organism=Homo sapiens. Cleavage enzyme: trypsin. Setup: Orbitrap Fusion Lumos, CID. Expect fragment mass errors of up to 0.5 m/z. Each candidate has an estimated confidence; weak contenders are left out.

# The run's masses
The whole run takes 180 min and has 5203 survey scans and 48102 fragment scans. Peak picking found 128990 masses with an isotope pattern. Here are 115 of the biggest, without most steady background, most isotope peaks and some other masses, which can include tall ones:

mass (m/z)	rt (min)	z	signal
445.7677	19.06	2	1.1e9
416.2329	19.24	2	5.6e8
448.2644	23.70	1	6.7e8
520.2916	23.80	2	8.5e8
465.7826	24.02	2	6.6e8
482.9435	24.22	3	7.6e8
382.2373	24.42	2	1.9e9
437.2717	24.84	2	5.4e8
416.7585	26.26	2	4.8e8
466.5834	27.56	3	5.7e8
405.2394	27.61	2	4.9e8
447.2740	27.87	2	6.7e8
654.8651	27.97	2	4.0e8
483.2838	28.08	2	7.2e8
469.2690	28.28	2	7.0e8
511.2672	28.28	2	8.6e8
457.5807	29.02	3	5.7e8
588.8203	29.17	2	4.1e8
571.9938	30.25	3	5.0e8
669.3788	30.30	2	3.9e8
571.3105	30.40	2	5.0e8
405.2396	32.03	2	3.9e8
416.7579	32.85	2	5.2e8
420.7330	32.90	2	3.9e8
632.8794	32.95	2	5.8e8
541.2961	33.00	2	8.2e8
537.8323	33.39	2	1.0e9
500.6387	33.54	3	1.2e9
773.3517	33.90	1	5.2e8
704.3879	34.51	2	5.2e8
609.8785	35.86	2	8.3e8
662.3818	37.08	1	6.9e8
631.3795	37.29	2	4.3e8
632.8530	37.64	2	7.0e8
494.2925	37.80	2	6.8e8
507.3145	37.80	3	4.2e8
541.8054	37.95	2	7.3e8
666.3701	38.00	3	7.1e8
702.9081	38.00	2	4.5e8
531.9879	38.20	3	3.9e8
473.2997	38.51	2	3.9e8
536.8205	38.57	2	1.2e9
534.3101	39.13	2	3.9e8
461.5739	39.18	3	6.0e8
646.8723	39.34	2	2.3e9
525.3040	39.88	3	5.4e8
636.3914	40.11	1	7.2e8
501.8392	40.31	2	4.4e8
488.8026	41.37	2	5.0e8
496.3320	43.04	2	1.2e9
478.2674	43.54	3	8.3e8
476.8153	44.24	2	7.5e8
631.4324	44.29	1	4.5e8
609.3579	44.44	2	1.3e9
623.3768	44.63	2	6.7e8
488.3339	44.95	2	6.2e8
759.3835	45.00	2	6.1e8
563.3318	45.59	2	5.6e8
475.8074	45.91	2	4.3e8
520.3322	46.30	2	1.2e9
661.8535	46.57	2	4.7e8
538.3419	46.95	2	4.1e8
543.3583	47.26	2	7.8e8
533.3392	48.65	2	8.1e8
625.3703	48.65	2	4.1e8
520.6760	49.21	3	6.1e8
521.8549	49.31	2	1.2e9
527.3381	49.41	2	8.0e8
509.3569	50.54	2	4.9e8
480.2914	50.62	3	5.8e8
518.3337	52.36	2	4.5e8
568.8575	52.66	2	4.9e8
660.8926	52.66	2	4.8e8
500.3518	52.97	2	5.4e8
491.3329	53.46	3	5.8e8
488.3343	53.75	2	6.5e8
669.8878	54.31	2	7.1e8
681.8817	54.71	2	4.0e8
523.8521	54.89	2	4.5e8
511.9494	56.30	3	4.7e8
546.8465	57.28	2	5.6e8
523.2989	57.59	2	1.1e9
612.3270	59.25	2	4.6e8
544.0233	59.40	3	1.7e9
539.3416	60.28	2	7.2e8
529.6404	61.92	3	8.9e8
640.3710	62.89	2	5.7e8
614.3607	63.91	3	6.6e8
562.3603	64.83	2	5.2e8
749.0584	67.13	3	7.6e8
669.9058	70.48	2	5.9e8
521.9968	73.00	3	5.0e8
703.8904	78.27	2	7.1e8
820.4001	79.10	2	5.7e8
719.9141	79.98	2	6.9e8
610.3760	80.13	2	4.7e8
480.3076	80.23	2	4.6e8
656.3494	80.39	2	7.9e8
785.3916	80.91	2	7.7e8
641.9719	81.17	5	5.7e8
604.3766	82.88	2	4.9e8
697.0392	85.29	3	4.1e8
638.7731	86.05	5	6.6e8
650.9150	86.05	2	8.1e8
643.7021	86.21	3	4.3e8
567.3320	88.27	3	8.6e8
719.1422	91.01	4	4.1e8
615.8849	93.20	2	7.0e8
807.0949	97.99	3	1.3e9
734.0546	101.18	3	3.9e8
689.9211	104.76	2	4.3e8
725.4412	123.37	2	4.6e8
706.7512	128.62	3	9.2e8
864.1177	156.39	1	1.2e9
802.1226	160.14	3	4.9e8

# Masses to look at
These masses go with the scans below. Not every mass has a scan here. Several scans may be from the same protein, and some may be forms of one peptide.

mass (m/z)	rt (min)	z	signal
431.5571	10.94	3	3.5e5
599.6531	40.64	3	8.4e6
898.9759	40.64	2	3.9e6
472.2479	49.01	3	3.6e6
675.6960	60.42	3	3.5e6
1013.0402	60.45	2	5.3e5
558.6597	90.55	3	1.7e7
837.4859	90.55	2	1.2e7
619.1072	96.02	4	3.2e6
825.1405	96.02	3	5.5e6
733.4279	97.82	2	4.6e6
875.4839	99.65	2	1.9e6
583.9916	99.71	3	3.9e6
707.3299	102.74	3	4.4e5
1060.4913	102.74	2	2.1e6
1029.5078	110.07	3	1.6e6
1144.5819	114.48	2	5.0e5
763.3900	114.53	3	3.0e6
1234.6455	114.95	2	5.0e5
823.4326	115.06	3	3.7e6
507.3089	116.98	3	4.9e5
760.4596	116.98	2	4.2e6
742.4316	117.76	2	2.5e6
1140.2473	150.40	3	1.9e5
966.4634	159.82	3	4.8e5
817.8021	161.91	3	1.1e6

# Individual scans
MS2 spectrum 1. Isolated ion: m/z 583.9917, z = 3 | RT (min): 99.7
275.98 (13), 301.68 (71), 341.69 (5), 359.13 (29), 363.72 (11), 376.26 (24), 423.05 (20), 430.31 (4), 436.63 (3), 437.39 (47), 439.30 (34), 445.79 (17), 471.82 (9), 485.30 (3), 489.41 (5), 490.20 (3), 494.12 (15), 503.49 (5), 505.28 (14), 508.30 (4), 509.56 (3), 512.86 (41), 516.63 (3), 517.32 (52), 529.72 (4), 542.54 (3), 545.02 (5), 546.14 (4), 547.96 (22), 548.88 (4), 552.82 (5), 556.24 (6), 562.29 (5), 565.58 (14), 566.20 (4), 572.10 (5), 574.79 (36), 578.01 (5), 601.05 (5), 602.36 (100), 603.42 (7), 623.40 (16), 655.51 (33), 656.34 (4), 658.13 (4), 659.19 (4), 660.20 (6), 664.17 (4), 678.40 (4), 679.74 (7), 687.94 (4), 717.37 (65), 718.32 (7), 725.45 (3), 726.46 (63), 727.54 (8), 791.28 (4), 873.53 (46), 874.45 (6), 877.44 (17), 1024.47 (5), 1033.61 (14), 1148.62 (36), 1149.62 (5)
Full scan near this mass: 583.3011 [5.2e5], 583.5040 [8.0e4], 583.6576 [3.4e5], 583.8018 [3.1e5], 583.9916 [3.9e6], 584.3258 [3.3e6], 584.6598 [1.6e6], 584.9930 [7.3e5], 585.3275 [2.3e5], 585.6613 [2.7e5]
Fragment matches: {"376.26": "y1 +K(+229.16)", "505.28": "y2 +E", "602.36": "y3 +P", "301.68": "y3++", "717.37": "y4 +D", "877.44": "y5 +C(+57.02)", "439.30": "y5++", "1024.47": "y6 +F", "512.86": "y6++", "725.45": "y11++", "485.30": "b3 +(+229.16)-ALA", "655.51": "b5 +GL", "726.46": "b6 +A", "363.72": "b6++", "873.53": "b7 +F", "437.39": "b7++", "1033.61": "b8 +C(+57.02)", "517.32": "b8++", "1148.62": "b9 +D", "574.79": "b9++", "623.40": "b10++ +P", "687.94": "b11++ +E", "508.30": "b8-H2O++", "359.13": "y4++ or y1-NH3", "603.42": "y3 13C", "656.34": "b5 13C", "718.32": "y4 13C", "727.54": "b6 13C", "874.45": "b7 13C", "1149.62": "b9 13C"}
Interpretation: (+229.16)-ALAGLAFC(+57.02)DPEK(+229.16)
Match probability: 0.99
Other contenders: nothing close

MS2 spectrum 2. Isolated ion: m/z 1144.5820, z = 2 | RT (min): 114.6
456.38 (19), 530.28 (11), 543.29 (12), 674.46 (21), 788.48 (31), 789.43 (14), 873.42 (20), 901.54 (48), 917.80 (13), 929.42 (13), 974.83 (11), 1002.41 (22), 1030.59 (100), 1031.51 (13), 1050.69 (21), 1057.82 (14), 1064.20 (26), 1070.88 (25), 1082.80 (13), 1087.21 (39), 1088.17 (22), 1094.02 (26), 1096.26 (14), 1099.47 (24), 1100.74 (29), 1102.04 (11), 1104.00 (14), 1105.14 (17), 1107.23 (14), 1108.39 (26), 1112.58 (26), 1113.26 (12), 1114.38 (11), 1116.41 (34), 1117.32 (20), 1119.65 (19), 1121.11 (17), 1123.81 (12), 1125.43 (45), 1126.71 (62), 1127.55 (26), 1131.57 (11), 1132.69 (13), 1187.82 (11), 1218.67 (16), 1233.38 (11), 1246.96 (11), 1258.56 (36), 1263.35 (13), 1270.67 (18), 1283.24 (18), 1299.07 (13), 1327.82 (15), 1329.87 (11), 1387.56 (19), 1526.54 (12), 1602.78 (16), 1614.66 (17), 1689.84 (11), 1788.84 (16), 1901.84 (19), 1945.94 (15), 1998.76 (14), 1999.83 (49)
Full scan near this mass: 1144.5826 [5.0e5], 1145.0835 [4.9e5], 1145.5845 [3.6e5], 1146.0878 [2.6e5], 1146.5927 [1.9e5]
Fragment matches: {"1258.56": "y11", "1387.56": "y12 +E", "1614.66": "y14 +NL", "1945.94": "y17 +LSM", "456.38": "b2 +(+229.16)-LL", "543.29": "b3 +S", "674.46": "b4 +M", "788.48": "b5 +N", "901.54": "b6 +L", "1030.59": "b7 +E", "1602.78": "b12", "1689.84": "b13 +S", "1788.84": "b14 +V", "1901.84": "b15 +L", "1126.71": "b8-H2O", "873.42": "y15++ or a6", "789.43": "b5 13C", "1031.51": "b7 13C"}
Interpretation: (+229.16)-LLSMNLENPSC(+57.02)NSVLDPR
Match probability: 0.99
Other contenders: nothing close

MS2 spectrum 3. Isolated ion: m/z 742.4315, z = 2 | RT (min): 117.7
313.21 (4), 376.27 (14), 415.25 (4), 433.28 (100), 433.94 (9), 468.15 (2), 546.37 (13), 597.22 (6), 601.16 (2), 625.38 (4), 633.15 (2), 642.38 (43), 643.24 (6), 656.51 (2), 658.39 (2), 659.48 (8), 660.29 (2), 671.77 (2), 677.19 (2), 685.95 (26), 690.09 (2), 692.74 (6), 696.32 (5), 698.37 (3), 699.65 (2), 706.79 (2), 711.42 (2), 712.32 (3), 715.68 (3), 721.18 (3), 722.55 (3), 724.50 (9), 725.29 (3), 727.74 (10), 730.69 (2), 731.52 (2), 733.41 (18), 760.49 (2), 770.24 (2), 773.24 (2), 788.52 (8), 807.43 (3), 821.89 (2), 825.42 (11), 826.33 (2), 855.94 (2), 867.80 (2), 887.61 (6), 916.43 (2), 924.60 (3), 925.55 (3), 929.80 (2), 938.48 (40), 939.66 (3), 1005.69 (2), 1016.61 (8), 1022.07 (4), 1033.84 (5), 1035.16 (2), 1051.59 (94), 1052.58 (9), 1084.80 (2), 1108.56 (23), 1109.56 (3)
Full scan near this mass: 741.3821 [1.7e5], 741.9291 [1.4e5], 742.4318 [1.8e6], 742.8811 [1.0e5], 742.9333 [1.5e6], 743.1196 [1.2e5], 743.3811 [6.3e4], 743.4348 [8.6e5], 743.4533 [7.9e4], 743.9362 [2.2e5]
Fragment matches: {"376.27": "y1 +K(+229.16)", "433.28": "y2 +G", "546.37": "y3 +L", "659.48": "y4 +L", "788.52": "y5 +E", "887.61": "y6 +V", "1016.61": "y7 +E", "642.38": "y10++ +PGI", "685.95": "y11++ +S", "597.22": "b6", "696.32": "b7 +V", "825.42": "b8 +E", "938.48": "b9 +L", "1051.59": "b10 +L", "1108.56": "b11 +G", "415.25": "y2-H2O", "807.43": "b8-H2O", "733.41": "p-H2O++", "660.29": "y4 13C", "826.33": "b8 13C", "939.66": "b9 13C", "1052.58": "b10 13C", "1109.56": "b11 13C"}
Interpretation: (+42.01)-ASPGIEVELLGK(+229.16)
Match probability: 0.99
Other contenders: nothing close

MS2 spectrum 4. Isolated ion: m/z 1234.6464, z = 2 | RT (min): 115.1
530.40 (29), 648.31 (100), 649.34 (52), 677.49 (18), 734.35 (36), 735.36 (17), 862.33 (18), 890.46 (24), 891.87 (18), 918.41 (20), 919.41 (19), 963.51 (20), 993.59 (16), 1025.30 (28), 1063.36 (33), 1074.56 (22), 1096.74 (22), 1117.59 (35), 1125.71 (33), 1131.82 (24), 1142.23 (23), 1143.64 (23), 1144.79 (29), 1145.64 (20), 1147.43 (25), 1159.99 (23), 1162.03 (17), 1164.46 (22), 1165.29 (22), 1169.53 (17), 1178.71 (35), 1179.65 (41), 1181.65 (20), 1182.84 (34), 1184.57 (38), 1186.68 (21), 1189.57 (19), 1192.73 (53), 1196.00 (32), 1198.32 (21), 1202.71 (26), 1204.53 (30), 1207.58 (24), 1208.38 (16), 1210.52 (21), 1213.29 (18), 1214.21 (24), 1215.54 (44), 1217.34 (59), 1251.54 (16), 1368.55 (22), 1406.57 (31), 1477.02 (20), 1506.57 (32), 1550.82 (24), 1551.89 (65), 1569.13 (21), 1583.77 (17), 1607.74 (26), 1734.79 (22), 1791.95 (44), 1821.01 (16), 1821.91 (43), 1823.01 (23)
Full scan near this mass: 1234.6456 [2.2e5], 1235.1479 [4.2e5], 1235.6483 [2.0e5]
Fragment matches: {"648.31": "y4", "862.33": "y6 +VD", "963.51": "y7 +T", "1550.82": "y12", "1734.79": "y14 +PS", "1791.95": "y15 +G", "1063.36": "y17++ +WF", "530.40": "b2 +(+229.16)-NW", "677.49": "b3 +F", "734.35": "b4 +G", "918.41": "b6 +PS", "1178.71": "b8 +PY", "1406.57": "b10 +VE", "1821.01": "b14", "890.46": "a6", "735.36": "b4 13C"}
Interpretation: (+229.16)-NWFGPSPYVEVTVDGQSK(+229.16)
Match probability: 0.99
Other contenders: nothing close

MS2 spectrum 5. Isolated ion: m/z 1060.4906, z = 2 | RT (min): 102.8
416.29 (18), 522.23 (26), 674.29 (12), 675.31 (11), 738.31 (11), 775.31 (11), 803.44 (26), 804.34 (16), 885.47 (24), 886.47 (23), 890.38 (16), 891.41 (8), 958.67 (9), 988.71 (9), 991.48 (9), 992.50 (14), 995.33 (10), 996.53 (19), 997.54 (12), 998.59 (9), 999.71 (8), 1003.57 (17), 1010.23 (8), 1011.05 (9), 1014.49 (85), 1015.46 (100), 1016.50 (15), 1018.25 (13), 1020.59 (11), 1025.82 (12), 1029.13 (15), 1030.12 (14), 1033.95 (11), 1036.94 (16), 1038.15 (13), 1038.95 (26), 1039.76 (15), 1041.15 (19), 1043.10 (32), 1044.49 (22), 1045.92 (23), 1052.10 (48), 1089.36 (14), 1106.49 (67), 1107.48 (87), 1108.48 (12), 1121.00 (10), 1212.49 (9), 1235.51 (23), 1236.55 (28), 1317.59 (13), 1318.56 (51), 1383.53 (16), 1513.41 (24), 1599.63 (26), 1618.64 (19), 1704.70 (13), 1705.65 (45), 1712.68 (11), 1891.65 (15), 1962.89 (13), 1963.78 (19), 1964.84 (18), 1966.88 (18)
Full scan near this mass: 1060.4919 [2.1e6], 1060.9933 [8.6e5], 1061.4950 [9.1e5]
Fragment matches: {"522.23": "y4", "738.31": "y6 +SE", "885.47": "y7 +F", "1014.49": "y8 +E", "1317.59": "y11 +STD", "1704.70": "y15", "416.29": "b1 +(+229.16)-W", "674.29": "b4 +SGN", "803.44": "b5 +E", "890.38": "b6 +S", "991.48": "b7 +T", "1106.49": "b8 +D", "1235.51": "b9 +E", "775.31": "a5", "804.34": "b5 13C", "891.41": "b6 13C"}
Interpretation: (+229.16)-WSGNESTDEFSELSFR
Match probability: 0.99
Other contenders: nothing close

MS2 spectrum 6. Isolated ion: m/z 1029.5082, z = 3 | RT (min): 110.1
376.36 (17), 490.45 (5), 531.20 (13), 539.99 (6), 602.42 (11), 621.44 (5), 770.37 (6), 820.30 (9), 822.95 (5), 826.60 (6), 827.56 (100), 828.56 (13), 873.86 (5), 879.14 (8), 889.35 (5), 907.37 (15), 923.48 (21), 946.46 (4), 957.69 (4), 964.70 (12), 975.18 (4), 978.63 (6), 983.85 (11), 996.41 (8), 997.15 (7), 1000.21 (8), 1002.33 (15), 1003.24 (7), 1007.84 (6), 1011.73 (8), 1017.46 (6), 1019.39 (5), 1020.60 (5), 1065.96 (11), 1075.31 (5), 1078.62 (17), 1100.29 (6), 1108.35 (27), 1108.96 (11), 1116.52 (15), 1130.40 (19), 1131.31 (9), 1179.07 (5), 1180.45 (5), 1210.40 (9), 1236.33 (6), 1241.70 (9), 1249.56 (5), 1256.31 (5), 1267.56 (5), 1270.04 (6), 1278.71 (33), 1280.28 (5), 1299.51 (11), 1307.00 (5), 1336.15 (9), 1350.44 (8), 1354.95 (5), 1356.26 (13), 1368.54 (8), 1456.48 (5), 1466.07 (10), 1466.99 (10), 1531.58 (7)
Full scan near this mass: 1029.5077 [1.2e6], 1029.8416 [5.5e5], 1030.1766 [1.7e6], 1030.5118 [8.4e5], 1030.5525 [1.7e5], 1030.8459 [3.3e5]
Fragment matches: {"376.36": "y1 +K(+229.16)", "602.42": "y3 +LI", "827.56": "y5 +PQ", "964.70": "y6 +H", "1078.62": "y7 +N", "539.99": "y7++", "1241.70": "y8 +Y", "621.44": "y8++", "1278.71": "y19++", "1336.15": "y20++ +D", "531.20": "b2 +(+229.16)-WD", "820.30": "b4 +C(+57.02)E", "907.37": "b5 +S", "1180.45": "b7 +IC(+57.02)", "1267.56": "b8 +S", "1368.54": "b9 +T", "1531.58": "b10 +Y", "923.48": "b13++ +SNL", "1130.40": "b16++ +YNH", "1179.07": "b17++ +P", "1299.51": "b19++ +QL", "1356.26": "b20++ +I", "889.35": "b5-H2O", "1249.56": "b8-H2O", "828.56": "y5 13C"}
Interpretation: (+229.16)-WDC(+57.02)ESIC(+57.02)STYSNLYNHPQLIK(+229.16)
Match probability: 0.99
Other contenders: nothing close

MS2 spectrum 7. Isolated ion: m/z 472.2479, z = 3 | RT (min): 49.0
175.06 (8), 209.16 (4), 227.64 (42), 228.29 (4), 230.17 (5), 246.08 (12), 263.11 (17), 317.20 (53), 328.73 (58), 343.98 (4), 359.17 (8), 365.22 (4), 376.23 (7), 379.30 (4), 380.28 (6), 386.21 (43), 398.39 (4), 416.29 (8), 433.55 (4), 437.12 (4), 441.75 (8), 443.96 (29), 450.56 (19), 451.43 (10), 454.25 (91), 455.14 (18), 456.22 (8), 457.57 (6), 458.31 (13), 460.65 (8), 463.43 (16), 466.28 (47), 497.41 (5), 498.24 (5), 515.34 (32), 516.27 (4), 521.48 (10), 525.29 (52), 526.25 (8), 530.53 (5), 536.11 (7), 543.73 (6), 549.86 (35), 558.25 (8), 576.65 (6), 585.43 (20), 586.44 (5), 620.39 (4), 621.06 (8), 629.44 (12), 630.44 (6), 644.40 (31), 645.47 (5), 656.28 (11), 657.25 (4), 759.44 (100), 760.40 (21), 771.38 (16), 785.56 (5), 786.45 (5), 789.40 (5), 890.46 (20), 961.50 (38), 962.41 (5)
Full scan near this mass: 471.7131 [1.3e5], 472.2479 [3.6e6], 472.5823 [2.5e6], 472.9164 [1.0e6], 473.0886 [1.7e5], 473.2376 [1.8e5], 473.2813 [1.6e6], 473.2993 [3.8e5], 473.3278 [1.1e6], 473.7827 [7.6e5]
Fragment matches: {"175.06": "y1 +R", "246.08": "y2 +A", "317.20": "y3 +A", "454.25": "y4 +H", "227.64": "y4++", "525.29": "y5 +A", "263.11": "y5++", "656.28": "y6 +M", "328.73": "y6++", "771.38": "y7 +D", "386.21": "y7++", "450.56": "y8++ +E", "543.73": "y10++ +SV", "416.29": "b2 +(+229.16)-VS", "515.34": "b3 +V", "644.40": "b4 +E", "759.44": "b5 +D", "380.28": "b5++", "890.46": "b6 +M", "961.50": "b7 +A", "549.86": "b8++ +H", "585.43": "b9++ +A", "621.06": "b10++ +A", "441.75": "y8-H2O++", "497.41": "b3-H2O", "466.28": "p-H2O+++", "455.14": "y4 13C", "516.27": "b3 13C", "526.25": "y5 13C", "645.47": "b4 13C", "657.25": "y6 13C", "760.40": "b5 13C", "962.41": "b7 13C"}
Interpretation: (+229.16)-VSVEDMAHAAR
Match probability: 0.99
Other contenders: nothing close

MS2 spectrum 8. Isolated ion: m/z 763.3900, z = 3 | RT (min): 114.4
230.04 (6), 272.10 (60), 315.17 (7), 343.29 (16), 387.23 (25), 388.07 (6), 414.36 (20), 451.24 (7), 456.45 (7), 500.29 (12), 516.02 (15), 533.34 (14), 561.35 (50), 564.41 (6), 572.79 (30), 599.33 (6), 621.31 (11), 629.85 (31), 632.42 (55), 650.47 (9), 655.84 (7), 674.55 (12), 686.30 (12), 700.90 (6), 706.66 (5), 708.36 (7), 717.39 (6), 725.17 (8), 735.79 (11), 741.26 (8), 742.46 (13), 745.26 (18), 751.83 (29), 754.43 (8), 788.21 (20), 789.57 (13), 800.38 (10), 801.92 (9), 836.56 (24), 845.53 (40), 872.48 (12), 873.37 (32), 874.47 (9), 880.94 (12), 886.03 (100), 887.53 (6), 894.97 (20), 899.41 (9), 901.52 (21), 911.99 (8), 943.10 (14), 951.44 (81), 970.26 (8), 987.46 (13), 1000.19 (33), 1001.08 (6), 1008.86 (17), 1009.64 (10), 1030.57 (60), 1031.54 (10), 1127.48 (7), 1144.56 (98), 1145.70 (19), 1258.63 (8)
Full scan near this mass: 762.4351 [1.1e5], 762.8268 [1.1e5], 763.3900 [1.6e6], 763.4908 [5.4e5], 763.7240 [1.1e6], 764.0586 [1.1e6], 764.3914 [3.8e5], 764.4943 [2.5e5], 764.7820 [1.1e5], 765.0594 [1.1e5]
Same neutral mass as scan 2, in a different charge state and at about the same time. Shared peaks include scan 2's b2, b6, b7 and y11.
Fragment matches: {"272.10": "y2 +PR", "387.23": "y3 +D", "500.29": "y4 +L", "599.33": "y5 +V", "686.30": "y6 +S", "800.38": "y7 +N", "572.79": "y10++ +PSC(+57.02)", "1258.63": "y11 +N", "629.85": "y11++", "873.37": "y15++", "343.29": "b1 +(+229.16)-L", "456.45": "b2 +L", "901.52": "b6", "451.24": "b6++", "1030.57": "b7 +E", "745.26": "b11++", "801.92": "b12++ +N", "845.53": "b13++ +S", "894.97": "b14++ +V", "951.44": "b15++ +L", "1008.86": "b16++ +D", "655.84": "b10-H2O++", "836.56": "b13-H2O++", "886.03": "b14-H2O++", "1000.19": "b16-H2O++", "315.17": "a1", "1144.56": "y10 or b8", "388.07": "y3 13C", "1031.54": "b7 13C"}
Interpretation: (+229.16)-LLSMNLENPSC(+57.02)NSVLDPR
Match probability: 0.99
Other contenders: nothing close

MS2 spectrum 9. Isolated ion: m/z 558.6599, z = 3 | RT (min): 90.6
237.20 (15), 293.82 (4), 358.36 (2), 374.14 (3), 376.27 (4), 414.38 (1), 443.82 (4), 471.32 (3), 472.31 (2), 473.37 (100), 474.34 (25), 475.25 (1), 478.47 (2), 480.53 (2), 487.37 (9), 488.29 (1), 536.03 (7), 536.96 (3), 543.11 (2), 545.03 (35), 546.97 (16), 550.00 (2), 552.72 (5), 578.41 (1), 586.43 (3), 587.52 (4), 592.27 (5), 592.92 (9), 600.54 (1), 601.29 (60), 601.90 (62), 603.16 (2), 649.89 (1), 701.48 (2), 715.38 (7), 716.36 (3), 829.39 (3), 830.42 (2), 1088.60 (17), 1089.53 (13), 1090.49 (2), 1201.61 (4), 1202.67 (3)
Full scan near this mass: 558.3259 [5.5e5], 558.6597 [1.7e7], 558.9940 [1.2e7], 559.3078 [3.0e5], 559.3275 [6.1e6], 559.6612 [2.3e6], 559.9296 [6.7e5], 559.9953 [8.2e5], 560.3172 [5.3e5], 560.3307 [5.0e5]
Fragment matches: {"376.27": "y1 +K(+229.16)", "473.37": "y2 +P", "237.20": "y2++", "586.43": "y3 +L", "293.82": "y3++", "701.48": "y4 +D", "480.53": "y7++ +NGS", "471.32": "b2 +(+229.16)-IQ", "715.38": "b4 +MI", "829.39": "b5 +N", "443.82": "b6++ +G", "487.37": "b7++ +S", "1088.60": "b8 +D", "545.03": "b8++", "1201.61": "b9 +L", "601.29": "b9++", "478.47": "b7-H2O++", "592.27": "b9-H2O++", "552.72": "p-H2O+++", "474.34": "y2 13C", "716.36": "b4 13C", "830.42": "b5 13C", "1089.53": "b8 13C", "1202.67": "b9 13C"}
Interpretation: (+229.16)-IQMINGSDLPK(+229.16)
Match probability: 0.99
Other contenders: nothing close

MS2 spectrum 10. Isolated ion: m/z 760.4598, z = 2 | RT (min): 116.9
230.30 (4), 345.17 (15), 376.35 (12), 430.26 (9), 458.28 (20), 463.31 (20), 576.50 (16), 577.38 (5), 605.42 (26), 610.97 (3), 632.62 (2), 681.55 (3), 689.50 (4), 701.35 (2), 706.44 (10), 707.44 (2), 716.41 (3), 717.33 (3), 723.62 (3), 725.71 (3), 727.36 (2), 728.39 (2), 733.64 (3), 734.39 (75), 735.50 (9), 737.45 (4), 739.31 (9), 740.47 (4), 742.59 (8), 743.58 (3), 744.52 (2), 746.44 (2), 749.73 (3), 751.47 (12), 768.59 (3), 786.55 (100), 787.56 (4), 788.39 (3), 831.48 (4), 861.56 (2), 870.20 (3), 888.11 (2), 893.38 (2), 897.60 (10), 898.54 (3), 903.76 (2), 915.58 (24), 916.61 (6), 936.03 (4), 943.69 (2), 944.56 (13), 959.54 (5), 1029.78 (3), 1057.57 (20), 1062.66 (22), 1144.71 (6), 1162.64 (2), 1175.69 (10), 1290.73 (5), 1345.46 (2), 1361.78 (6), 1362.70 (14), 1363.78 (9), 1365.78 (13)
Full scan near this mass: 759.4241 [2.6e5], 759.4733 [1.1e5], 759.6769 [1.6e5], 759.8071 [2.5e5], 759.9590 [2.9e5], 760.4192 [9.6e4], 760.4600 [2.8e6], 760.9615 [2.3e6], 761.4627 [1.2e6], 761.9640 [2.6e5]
Fragment matches: {"376.35": "y1 +K(+229.16)", "463.31": "y2 +S", "576.50": "y3 +L", "689.50": "y4 +I", "786.55": "y5 +P", "915.58": "y6 +E", "1062.66": "y7 +F", "1175.69": "y8 +L", "345.17": "b1 +(+229.16)-D", "458.28": "b2 +L", "605.42": "b3 +F", "734.39": "b4 +E", "831.48": "b5 +P", "944.56": "b6 +I", "1057.57": "b7 +L", "1144.71": "b8 +S", "768.59": "y5-H2O", "897.60": "y6-H2O", "716.41": "b4-H2O", "430.26": "a2", "706.44": "a4", "751.47": "p-H2O++", "735.50": "b4 13C", "787.56": "y5 13C"}
Interpretation: (+229.16)-DLFEPILSK(+229.16)
Match probability: 0.99
Other contenders: nothing close

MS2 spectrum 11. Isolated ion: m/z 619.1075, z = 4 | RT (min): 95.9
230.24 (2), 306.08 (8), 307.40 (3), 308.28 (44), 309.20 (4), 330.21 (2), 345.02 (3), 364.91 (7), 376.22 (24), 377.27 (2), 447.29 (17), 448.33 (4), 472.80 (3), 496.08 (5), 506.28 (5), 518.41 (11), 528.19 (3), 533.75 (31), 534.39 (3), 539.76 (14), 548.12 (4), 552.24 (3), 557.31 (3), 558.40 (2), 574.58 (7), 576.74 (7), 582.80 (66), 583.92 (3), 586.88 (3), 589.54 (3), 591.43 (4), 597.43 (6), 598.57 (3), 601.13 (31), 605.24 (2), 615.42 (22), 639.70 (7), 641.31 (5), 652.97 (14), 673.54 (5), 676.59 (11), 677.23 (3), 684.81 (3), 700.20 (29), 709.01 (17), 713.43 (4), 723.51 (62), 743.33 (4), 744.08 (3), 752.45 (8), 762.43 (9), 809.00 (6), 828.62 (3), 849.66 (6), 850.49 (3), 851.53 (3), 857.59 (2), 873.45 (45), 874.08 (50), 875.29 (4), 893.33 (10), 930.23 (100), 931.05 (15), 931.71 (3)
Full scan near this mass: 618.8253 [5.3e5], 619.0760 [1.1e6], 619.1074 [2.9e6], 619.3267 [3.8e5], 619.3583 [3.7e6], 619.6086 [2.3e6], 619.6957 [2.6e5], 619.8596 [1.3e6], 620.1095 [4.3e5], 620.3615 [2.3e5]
Fragment matches: {"376.22": "y1 +K(+229.16)", "447.29": "y2 +A", "518.41": "y3 +A", "615.42": "y4 +P", "308.28": "y4++", "857.59": "y6 +EL", "709.01": "b8++", "752.45": "b9++ +S", "809.00": "b10++ +L", "873.45": "b11++ +E", "930.23": "b12++ +L", "597.43": "y4-H2O", "377.27": "y1 13C", "448.33": "y2 13C"}
Interpretation: (+229.16)-K(+229.16)AEPM(+15.99)QWASLELPAAK(+229.16)
Match probability: 0.99
Other contenders: nothing close

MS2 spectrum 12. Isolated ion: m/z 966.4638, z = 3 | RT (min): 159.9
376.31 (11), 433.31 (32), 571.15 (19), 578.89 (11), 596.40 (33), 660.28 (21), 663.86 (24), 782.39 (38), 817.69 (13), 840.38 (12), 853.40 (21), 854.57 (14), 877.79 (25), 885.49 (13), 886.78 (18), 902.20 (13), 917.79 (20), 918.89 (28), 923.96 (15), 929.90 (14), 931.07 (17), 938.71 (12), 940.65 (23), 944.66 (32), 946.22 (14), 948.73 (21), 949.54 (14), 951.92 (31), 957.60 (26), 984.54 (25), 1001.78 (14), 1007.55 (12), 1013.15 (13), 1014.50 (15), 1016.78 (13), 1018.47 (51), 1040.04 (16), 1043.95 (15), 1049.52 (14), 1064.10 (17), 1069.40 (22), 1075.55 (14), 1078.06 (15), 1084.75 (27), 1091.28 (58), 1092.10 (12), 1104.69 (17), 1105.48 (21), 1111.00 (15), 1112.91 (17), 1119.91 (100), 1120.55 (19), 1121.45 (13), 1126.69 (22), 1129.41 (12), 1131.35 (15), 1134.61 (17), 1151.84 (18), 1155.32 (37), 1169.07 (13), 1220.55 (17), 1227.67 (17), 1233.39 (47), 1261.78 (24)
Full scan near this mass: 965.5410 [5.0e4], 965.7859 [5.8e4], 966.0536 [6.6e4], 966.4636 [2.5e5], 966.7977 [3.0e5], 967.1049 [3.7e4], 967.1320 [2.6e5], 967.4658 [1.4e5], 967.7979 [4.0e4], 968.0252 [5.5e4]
Fragment matches: {"376.31": "y1 +K(+229.16)", "433.31": "y2 +G", "596.40": "y3 +Y", "782.39": "y4 +W", "940.65": "y6 +SA", "1126.69": "y7 +W", "885.49": "y13++", "957.60": "y15++ +GS", "1091.28": "y18++ +PGL", "1119.91": "y19++ +G", "1155.32": "y20++ +A", "660.28": "b6", "984.54": "b10", "1151.84": "b22++", "1233.39": "b23++ +Y", "1261.78": "b24++ +G", "571.15": "b5-H2O", "853.40": "y5 or b9-H2O"}
Interpretation: (+42.01)-SWESGAGPGLGSQGMDLVWSAWYGK(+229.16)
Match probability: 0.99
Other contenders: nothing close

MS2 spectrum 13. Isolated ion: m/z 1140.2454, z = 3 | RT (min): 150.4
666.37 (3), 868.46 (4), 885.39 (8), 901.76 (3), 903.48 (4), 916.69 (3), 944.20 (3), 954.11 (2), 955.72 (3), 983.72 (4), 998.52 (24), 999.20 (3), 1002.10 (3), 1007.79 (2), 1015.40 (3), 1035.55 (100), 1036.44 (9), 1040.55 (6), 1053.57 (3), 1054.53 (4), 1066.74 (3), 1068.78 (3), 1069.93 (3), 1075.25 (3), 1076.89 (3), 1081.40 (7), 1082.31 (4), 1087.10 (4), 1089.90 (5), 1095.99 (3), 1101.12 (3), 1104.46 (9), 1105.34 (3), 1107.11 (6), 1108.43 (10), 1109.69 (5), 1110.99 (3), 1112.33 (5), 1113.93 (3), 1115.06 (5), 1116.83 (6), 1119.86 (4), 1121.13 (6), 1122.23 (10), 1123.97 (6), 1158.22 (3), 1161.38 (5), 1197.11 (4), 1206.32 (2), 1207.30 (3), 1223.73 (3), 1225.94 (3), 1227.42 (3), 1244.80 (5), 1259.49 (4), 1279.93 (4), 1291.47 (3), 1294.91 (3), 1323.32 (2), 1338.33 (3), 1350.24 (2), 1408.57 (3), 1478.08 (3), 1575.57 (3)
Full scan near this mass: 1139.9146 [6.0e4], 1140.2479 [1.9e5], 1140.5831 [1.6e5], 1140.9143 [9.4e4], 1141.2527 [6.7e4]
Fragment matches: no assignments
Interpretation: no peptide assigned

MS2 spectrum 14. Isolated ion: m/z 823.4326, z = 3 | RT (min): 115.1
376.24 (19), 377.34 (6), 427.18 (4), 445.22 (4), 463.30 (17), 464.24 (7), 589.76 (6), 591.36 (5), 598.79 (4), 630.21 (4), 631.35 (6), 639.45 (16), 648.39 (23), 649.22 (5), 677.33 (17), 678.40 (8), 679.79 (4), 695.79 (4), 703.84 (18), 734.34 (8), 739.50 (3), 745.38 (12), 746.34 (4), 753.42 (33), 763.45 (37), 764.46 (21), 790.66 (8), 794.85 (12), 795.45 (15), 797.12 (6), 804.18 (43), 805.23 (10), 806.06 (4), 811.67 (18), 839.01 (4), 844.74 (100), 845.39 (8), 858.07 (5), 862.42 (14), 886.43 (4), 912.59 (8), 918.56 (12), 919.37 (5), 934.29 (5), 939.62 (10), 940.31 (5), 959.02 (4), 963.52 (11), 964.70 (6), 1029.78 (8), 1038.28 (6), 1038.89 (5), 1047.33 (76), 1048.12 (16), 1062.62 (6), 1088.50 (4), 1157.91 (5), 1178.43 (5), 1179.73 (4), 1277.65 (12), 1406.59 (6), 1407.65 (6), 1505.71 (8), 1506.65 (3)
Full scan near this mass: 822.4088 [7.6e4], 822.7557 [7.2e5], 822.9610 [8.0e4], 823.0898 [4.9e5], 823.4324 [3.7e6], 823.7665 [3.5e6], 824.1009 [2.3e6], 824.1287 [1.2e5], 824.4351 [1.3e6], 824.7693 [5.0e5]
The same neutral mass as scan 4, in a different charge state and at about the same time. Recurring here: that scan's b3, b4, b6, b8, b10, y4, y6 and y7.
Fragment matches: {"376.24": "y1 +K(+229.16)", "463.30": "y2 +S", "591.36": "y3 +Q", "648.39": "y4 +G", "763.45": "y5 +D", "862.42": "y6 +V", "963.52": "y7 +T", "1062.62": "y8 +V", "677.33": "b3 +(+229.16)-NWF", "734.34": "b4 +G", "918.56": "b6 +PS", "1178.43": "b8 +PY", "1277.65": "b9 +V", "639.45": "b9++", "1406.59": "b10 +E", "703.84": "b10++", "1505.71": "b11 +V", "753.42": "b11++", "804.18": "b12++ +T", "939.62": "b15++ +VDG", "1047.33": "b17++ +QS", "445.22": "y2-H2O", "631.35": "y4-NH3", "745.38": "y5-H2O", "794.85": "b12-H2O++", "844.74": "b13-H2O++", "377.34": "y1 13C", "649.22": "y4 13C", "678.40": "b3 13C", "764.46": "y5 13C", "919.37": "b6 13C", "964.70": "y7 13C", "1506.65": "b11 13C"}
Interpretation: (+229.16)-NWFGPSPYVEVTVDGQSK(+229.16)
Match probability: 0.99
Other contenders: nothing close

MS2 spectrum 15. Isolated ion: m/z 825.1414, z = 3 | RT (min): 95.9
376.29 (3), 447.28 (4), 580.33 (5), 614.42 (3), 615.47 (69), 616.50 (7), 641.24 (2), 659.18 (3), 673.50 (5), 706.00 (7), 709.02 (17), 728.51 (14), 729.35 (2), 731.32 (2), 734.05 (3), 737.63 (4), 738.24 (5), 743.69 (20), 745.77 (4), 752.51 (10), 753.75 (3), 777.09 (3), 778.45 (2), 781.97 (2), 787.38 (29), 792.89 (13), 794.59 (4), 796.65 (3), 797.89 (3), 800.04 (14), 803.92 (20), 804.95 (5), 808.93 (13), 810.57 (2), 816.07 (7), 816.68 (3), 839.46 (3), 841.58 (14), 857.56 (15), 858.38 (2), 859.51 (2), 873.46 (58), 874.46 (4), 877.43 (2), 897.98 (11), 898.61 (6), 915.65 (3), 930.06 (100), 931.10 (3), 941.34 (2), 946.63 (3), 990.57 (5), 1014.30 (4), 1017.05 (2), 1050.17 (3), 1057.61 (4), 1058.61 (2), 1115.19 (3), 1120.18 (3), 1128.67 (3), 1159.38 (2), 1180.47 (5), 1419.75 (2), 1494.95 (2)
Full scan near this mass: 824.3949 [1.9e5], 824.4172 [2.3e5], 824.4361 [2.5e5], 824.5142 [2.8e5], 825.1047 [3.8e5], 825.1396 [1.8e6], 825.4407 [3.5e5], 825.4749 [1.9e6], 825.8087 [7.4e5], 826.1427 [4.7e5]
The same neutral mass as scan 11, at another charge and at about the same time. Recurring here: that scan's b9++, b10++, b11++, b12++, y1, y2, y4 and y6.
Fragment matches: {"376.29": "y1 +K(+229.16)", "447.28": "y2 +A", "615.47": "y4 +PA", "728.51": "y5 +L", "857.56": "y6 +E", "1057.61": "y8 +SL", "1128.67": "y9 +A", "787.38": "b3 +(+229.16)-K(+229.16)AE", "673.50": "b7++", "709.02": "b8++ +A", "752.51": "b9++ +S", "808.93": "b10++ +L", "873.46": "b11++ +E", "930.06": "b12++ +L", "1014.30": "b14++ +PA", "839.46": "y6-H2O", "743.69": "b9-H2O++", "800.04": "b10-H2O++", "616.50": "y4 13C", "729.35": "y5 13C", "858.38": "y6 13C", "1058.61": "y8 13C"}
Interpretation: (+229.16)-K(+229.16)AEPM(+15.99)QWASLELPAAK(+229.16)
Match probability: 0.99
Other contenders: nothing close

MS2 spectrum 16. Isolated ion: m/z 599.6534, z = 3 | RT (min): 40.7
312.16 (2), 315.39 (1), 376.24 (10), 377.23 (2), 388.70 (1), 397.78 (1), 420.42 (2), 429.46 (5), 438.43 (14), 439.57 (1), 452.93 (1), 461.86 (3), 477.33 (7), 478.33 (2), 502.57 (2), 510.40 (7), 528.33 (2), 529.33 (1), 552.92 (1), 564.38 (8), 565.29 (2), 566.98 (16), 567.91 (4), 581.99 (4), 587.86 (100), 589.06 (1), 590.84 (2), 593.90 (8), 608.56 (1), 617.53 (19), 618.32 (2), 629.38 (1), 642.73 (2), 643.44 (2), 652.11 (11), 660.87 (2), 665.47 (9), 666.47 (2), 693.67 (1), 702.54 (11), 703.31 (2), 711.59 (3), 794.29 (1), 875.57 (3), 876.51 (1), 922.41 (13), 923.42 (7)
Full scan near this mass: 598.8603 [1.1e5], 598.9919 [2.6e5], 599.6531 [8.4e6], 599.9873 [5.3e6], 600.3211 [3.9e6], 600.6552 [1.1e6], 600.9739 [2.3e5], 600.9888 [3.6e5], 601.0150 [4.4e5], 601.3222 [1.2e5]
Fragment matches: {"376.24": "y1 +K(+229.16)", "564.38": "y3 +ST", "665.47": "y4 +T", "875.57": "y6 +PL", "438.43": "y6++", "922.41": "b6", "461.86": "b6++", "510.40": "b7++ +P", "711.59": "b11++", "429.46": "y6-H2O++", "702.54": "b11-H2O++", "566.98": "y8++ or b8++", "617.53": "y9++ or b9++", "652.11": "y10-H2O++ or b10-H2O++", "593.90": "p-H2O+++", "377.23": "y1 13C", "565.29": "y3 13C", "666.47": "y4 13C", "876.51": "y6 13C", "923.42": "b6 13C"}
Interpretation: (+229.16)-SC(+57.02)STEQPLTSTK(+229.16)
Match probability: 0.99
Other contenders: nothing close

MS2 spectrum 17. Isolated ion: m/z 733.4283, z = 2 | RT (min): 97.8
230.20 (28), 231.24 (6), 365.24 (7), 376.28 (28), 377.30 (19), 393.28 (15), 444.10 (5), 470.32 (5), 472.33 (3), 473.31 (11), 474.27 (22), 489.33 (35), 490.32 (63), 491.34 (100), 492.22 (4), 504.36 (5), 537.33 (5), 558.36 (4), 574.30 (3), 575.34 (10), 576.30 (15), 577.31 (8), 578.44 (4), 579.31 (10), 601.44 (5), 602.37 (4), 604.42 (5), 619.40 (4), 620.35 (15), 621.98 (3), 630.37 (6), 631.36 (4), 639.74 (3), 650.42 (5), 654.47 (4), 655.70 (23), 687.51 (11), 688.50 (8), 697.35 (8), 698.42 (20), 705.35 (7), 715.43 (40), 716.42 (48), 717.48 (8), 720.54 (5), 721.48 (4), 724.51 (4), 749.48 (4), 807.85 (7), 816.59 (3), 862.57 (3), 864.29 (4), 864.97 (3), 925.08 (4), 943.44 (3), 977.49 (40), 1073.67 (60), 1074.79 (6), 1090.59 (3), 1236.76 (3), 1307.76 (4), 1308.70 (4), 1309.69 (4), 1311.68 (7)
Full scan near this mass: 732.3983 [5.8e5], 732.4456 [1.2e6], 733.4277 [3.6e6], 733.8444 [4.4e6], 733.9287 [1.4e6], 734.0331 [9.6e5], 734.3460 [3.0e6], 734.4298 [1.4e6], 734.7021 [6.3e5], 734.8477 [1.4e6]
Fragment matches: {"376.28": "y1 +K(+229.16)", "489.33": "y2 +L", "604.42": "y3 +D", "816.59": "y5 +VL", "1073.67": "y7 +PC(+57.02)", "537.33": "y7++", "393.28": "b1 +(+229.16)-Y", "490.32": "b2 +P", "650.42": "b3 +C(+57.02)", "749.48": "b4 +V", "862.57": "b5 +L", "977.49": "b6 +D", "1090.59": "b7 +L", "473.31": "b2-NH3", "365.24": "a1", "724.51": "p-H2O++", "1074.79": "y7 13C"}
Interpretation: (+229.16)-YPC(+57.02)VLDLK(+229.16)
Match probability: 0.99
Other contenders: nothing close

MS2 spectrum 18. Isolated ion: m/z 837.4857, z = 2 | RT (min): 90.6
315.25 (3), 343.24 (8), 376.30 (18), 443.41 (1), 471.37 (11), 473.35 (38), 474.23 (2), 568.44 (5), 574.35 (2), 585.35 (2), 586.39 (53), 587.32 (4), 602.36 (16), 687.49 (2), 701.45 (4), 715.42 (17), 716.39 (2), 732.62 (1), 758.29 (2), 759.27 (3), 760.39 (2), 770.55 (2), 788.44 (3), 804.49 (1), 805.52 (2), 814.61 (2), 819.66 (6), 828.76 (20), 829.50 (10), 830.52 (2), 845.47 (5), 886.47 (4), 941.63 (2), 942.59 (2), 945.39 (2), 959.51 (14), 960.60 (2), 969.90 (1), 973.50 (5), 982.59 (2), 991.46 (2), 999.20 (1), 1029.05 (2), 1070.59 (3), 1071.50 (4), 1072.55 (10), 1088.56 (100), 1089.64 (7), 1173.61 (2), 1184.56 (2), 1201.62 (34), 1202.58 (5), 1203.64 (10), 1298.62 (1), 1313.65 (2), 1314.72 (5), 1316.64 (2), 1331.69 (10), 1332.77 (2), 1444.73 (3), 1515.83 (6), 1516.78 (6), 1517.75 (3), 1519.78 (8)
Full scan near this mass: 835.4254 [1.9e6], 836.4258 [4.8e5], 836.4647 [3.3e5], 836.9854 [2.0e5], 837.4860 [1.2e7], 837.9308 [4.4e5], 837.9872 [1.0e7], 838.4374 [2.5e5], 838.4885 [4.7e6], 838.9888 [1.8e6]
Same neutral mass as scan 9, at another charge and at about the same time. Shared peaks include scan 9's b4, b5, b8, b9, y1, y2, y3 and y4.
Fragment matches: {"376.30": "y1 +K(+229.16)", "473.35": "y2 +P", "586.39": "y3 +L", "701.45": "y4 +D", "788.44": "y5 +S", "845.47": "y6 +G", "959.51": "y7 +N", "1072.55": "y8 +I", "1203.64": "y9 +M", "1331.69": "y10 +Q", "343.24": "b1 +(+229.16)-I", "471.37": "b2 +Q", "602.36": "b3 +M", "715.42": "b4 +I", "829.50": "b5 +N", "886.47": "b6 +G", "973.50": "b7 +S", "1088.56": "b8 +D", "1201.62": "b9 +L", "568.44": "y3-H2O", "1314.72": "y10-NH3", "585.35": "b3-NH3", "1070.59": "b8-H2O", "1071.50": "b8-NH3", "315.25": "a1", "574.35": "a3", "828.76": "p-H2O++", "474.23": "y2 13C", "587.32": "y3 13C", "716.39": "b4 13C", "830.52": "b5 13C", "960.60": "y7 13C", "1089.64": "b8 13C", "1202.58": "b9 13C", "1332.77": "y10 13C"}
Interpretation: (+229.16)-IQMINGSDLPK(+229.16)
Match probability: 0.99
Other contenders: nothing close

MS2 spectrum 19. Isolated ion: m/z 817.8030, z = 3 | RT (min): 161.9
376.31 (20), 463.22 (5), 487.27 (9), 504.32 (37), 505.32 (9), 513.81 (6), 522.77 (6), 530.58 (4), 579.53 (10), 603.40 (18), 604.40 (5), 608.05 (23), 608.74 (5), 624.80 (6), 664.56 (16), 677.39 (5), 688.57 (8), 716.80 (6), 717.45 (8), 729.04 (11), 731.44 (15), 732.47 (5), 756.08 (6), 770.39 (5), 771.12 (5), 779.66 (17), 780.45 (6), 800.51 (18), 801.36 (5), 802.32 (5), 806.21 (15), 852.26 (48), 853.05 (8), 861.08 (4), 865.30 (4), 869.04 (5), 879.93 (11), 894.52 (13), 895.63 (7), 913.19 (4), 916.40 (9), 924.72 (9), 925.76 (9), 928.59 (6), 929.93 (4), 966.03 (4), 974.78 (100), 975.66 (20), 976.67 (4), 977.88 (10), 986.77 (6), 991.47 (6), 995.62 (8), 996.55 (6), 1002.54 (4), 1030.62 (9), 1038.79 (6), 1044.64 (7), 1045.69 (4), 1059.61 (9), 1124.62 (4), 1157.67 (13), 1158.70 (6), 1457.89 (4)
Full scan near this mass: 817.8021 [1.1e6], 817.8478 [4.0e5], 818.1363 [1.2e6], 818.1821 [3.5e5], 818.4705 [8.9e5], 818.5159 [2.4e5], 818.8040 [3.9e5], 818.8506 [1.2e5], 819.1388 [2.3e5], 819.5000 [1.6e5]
Fragment matches: {"376.31": "y1 +K(+229.16)", "504.32": "y2 +Q", "603.40": "y3 +V", "894.52": "y5 +YQ", "995.62": "y6 +T", "1124.62": "y7 +E", "1044.64": "b7", "1157.67": "b8 +L", "579.53": "b8++", "608.05": "b9++ +G", "664.56": "b10++ +L", "729.04": "b11++ +E", "779.66": "b12++ +T", "974.78": "b15++ +YQV", "1038.79": "b16++ +Q", "487.27": "y2-NH3", "731.44": "y4 or b4", "852.26": "b13-H2O++ or y13-H2O++", "505.32": "y2 13C", "604.40": "y3 13C", "895.63": "y5 13C", "996.55": "y6 13C", "1045.69": "b7 13C", "1158.70": "b8 13C"}
Interpretation: (+229.16)-LQEMLSLLGLETYQVQK(+229.16)
Match probability: 0.99
Other contenders: nothing close

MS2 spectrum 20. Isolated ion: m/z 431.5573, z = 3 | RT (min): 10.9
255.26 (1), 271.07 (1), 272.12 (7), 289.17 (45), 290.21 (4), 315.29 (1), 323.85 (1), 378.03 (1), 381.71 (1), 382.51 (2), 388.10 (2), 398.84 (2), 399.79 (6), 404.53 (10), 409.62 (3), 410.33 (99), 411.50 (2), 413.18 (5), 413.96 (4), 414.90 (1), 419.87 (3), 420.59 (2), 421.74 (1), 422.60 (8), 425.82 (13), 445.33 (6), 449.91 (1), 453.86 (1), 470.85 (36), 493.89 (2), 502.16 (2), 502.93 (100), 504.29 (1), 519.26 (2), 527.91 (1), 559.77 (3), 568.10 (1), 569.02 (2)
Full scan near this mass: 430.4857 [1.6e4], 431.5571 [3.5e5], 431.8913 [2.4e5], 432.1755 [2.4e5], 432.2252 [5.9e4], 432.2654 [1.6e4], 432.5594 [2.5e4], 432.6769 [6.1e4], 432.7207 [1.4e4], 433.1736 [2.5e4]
Fragment matches: {"289.17": "y2 +NR", "404.53": "y3 +D", "519.26": "y4 +D", "502.93": "b6++", "559.77": "b7++ +N", "272.12": "y2-NH3", "425.82": "p-H2O+++"}
Interpretation: (+229.16)-RLM(+15.99)QDDNR
Match probability: 0.99
Other contenders: nothing close

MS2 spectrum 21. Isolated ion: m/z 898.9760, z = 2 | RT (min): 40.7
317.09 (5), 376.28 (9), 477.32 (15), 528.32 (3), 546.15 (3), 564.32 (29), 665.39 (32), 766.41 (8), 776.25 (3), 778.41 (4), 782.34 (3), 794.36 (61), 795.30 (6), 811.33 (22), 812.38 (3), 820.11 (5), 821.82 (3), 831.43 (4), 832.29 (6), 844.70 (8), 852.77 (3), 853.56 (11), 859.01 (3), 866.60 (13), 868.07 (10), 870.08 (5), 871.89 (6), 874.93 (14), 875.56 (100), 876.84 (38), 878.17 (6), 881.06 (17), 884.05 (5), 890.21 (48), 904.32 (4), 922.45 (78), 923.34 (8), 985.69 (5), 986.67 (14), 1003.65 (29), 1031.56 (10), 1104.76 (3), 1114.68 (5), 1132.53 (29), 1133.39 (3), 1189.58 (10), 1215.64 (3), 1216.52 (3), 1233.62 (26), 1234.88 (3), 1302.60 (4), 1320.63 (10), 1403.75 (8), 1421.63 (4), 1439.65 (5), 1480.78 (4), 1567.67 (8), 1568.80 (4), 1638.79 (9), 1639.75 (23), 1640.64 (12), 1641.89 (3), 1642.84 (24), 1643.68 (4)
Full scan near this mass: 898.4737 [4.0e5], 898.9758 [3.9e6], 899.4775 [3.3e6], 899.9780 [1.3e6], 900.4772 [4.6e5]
The same neutral mass as scan 16, at another charge and at about the same time. Recurring here: scan 16's b6, y1, y4 and y6.
Fragment matches: {"376.28": "y1 +K(+229.16)", "665.39": "y4 +TST", "778.41": "y5 +L", "875.56": "y6 +P", "1003.65": "y7 +Q", "1480.78": "y11", "317.09": "b1 +(+229.16)-S", "794.36": "b5", "922.45": "b6 +Q", "1132.53": "b8 +PL", "1421.63": "b11 +TST", "985.69": "y7-H2O", "986.67": "y7-NH3", "546.15": "b3-H2O", "776.25": "b5-H2O", "904.32": "b6-H2O", "1302.60": "b10-H2O", "1403.75": "b11-H2O", "766.41": "a5", "477.32": "y2 or b2", "564.32": "b3 or y3", "1233.62": "b9 or y9", "1320.63": "b10 or y10", "890.21": "p-H2O++", "795.30": "b5 13C", "923.34": "b6 13C", "1133.39": "b8 13C"}
Interpretation: (+229.16)-SC(+57.02)STEQPLTSTK(+229.16)
Match probability: 0.99
Other contenders: nothing close

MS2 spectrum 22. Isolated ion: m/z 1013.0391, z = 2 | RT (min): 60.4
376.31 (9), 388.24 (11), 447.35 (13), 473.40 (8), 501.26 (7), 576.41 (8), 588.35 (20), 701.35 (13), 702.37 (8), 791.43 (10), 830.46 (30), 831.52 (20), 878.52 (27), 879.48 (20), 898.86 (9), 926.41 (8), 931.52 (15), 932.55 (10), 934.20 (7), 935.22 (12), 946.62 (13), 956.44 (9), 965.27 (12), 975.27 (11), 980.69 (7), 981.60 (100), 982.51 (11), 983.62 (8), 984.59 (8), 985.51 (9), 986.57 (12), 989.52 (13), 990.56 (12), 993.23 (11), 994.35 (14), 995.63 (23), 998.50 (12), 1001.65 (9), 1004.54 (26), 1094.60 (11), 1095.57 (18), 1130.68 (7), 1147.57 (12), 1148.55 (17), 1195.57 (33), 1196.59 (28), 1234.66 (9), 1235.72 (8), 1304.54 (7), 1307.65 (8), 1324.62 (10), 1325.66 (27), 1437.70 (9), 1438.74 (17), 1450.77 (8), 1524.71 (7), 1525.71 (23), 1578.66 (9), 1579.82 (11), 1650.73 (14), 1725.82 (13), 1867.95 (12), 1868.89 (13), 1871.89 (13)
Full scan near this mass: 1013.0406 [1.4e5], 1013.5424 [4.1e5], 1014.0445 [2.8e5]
Fragment matches: {"376.31": "y1 +K(+229.16)", "447.35": "y2 +A", "576.41": "y3 +E", "791.43": "y5 +SQ", "878.52": "y6 +S", "1094.60": "y8 +SE", "1195.57": "y9 +T", "1324.62": "y10 +E", "1437.70": "y11 +L", "1524.71": "y12 +S", "388.24": "b2 +(+229.16)-AS", "501.26": "b3 +L", "588.35": "b4 +S", "701.35": "b5 +L", "830.46": "b6 +E", "931.52": "b7 +T", "1147.57": "b9 +SE", "1234.66": "b10 +S", "1578.66": "b13 +SQE", "989.52": "y7-H2O", "1307.65": "y10-NH3", "1130.68": "b9-NH3", "1304.54": "b11-NH3", "473.40": "a3", "831.52": "b6 13C", "879.48": "y6 13C", "932.55": "b7 13C", "1196.59": "y9 13C", "1235.72": "b10 13C"}
Interpretation: (+229.16)-ASLSLETSESSQEAK(+229.16)
Match probability: 0.99
Other contenders: nothing close

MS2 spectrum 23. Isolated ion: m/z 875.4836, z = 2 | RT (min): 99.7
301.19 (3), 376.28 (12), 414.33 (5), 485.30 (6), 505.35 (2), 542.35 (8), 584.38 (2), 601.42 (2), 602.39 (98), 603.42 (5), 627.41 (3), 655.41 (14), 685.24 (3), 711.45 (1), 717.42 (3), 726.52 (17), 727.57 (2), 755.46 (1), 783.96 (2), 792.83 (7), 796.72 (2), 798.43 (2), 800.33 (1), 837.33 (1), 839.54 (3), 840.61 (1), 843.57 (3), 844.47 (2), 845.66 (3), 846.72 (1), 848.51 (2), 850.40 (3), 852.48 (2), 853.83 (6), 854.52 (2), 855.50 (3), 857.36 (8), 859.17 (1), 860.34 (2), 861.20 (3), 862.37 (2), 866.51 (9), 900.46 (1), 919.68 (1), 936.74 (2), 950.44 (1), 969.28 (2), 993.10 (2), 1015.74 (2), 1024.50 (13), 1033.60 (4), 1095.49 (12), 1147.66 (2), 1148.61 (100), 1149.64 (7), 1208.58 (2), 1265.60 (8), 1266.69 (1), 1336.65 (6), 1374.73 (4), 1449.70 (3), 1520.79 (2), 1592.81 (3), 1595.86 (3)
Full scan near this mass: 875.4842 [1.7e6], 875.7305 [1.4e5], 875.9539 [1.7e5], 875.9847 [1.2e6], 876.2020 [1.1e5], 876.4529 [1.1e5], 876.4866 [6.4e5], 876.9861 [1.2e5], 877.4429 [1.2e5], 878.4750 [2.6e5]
The same neutral mass as scan 1, in a different charge state and at about the same time. Shared peaks include scan 1's b6, b8, b9, y1, y2, y3, y4 and y6.
Fragment matches: {"376.28": "y1 +K(+229.16)", "505.35": "y2 +E", "602.39": "y3 +P", "717.42": "y4 +D", "1024.50": "y6 +FC(+57.02)", "1095.49": "y7 +A", "1208.58": "y8 +L", "1265.60": "y9 +G", "1336.65": "y10 +A", "1449.70": "y11 +L", "301.19": "b1 +(+229.16)-A", "414.33": "b2 +L", "485.30": "b3 +A", "542.35": "b4 +G", "655.41": "b5 +L", "726.52": "b6 +A", "1033.60": "b8 +FC(+57.02)", "1148.61": "b9 +D", "1374.73": "b11 +PE", "584.38": "y3-H2O", "855.50": "b7-H2O", "627.41": "a5", "866.51": "p-H2O++", "603.42": "y3 13C", "727.57": "b6 13C", "1149.64": "b9 13C", "1266.69": "y9 13C"}
Interpretation: (+229.16)-ALAGLAFC(+57.02)DPEK(+229.16)
Match probability: 0.99
Other contenders: nothing close

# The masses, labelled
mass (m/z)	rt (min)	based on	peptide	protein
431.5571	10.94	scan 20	(+229.16)-RLM(+15.99)QDDNR	MAN2A1 (or a close relative)
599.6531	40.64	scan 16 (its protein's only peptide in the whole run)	(+229.16)-SC(+57.02)STEQPLTSTK(+229.16)	QSER1 (rests on one peptide)
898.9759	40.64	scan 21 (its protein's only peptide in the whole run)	(+229.16)-SC(+57.02)STEQPLTSTK(+229.16)	QSER1 (rests on one peptide)
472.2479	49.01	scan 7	(+229.16)-VSVEDMAHAAR	URGCP
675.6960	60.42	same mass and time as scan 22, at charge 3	(+229.16)-ASLSLETSESSQEAK(+229.16)	IP6K1
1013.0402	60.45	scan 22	(+229.16)-ASLSLETSESSQEAK(+229.16)	IP6K1
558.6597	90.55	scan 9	(+229.16)-IQMINGSDLPK(+229.16)	LTV1
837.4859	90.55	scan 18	(+229.16)-IQMINGSDLPK(+229.16)	LTV1
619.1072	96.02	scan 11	(+229.16)-K(+229.16)AEPM(+15.99)QWASLELPAAK(+229.16)	CHORDC1
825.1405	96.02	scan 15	(+229.16)-K(+229.16)AEPM(+15.99)QWASLELPAAK(+229.16)	CHORDC1
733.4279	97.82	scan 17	(+229.16)-YPC(+57.02)VLDLK(+229.16)	IP6K1
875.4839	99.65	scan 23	(+229.16)-ALAGLAFC(+57.02)DPEK(+229.16)	URGCP
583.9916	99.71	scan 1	(+229.16)-ALAGLAFC(+57.02)DPEK(+229.16)	URGCP
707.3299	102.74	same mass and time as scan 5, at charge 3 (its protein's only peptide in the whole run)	(+229.16)-WSGNESTDEFSELSFR	LRCH4 (rests on one peptide)
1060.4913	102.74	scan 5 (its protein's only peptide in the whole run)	(+229.16)-WSGNESTDEFSELSFR	LRCH4 (rests on one peptide)
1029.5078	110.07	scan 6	(+229.16)-WDC(+57.02)ESIC(+57.02)STYSNLYNHPQLIK(+229.16)	LTV1
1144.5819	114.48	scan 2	(+229.16)-LLSMNLENPSC(+57.02)NSVLDPR	REL
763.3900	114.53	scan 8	(+229.16)-LLSMNLENPSC(+57.02)NSVLDPR	REL
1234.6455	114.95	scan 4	(+229.16)-NWFGPSPYVEVTVDGQSK(+229.16)	ITCH
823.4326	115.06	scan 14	(+229.16)-NWFGPSPYVEVTVDGQSK(+229.16)	ITCH
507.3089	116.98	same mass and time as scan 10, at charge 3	(+229.16)-DLFEPILSK(+229.16)	IP6K1
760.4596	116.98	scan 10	(+229.16)-DLFEPILSK(+229.16)	IP6K1
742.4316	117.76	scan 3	(+42.01)-ASPGIEVELLGK(+229.16)	URGCP
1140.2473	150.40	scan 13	not assigned	-
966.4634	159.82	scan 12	(+42.01)-SWESGAGPGLGSQGMDLVWSAWYGK(+229.16)	LAS1L
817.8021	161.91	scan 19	(+229.16)-LQEMLSLLGLETYQVQK(+229.16)	URGCP

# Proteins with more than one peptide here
- Scans 1, 3, 7, 19 and 23: 4 peptides of Up-regulator of cell proliferation (URGCP, Q8TCY9). These scans cover residues 2-13, 73-89, 446-456 and 861-872 of its 931 residues.
- Scans 6, 9 and 18: 2 peptides of Protein LTV1 homolog (LTV1, Q96GA3). These scans cover residues 348-368 and 402-412 of its 475 residues.
- Scans 10, 17 and 22: 3 peptides of Inositol hexakisphosphate kinase 1 (IP6K1, Q92551). These scans cover residues 136-150, 219-226 and 306-314 of its 441 residues.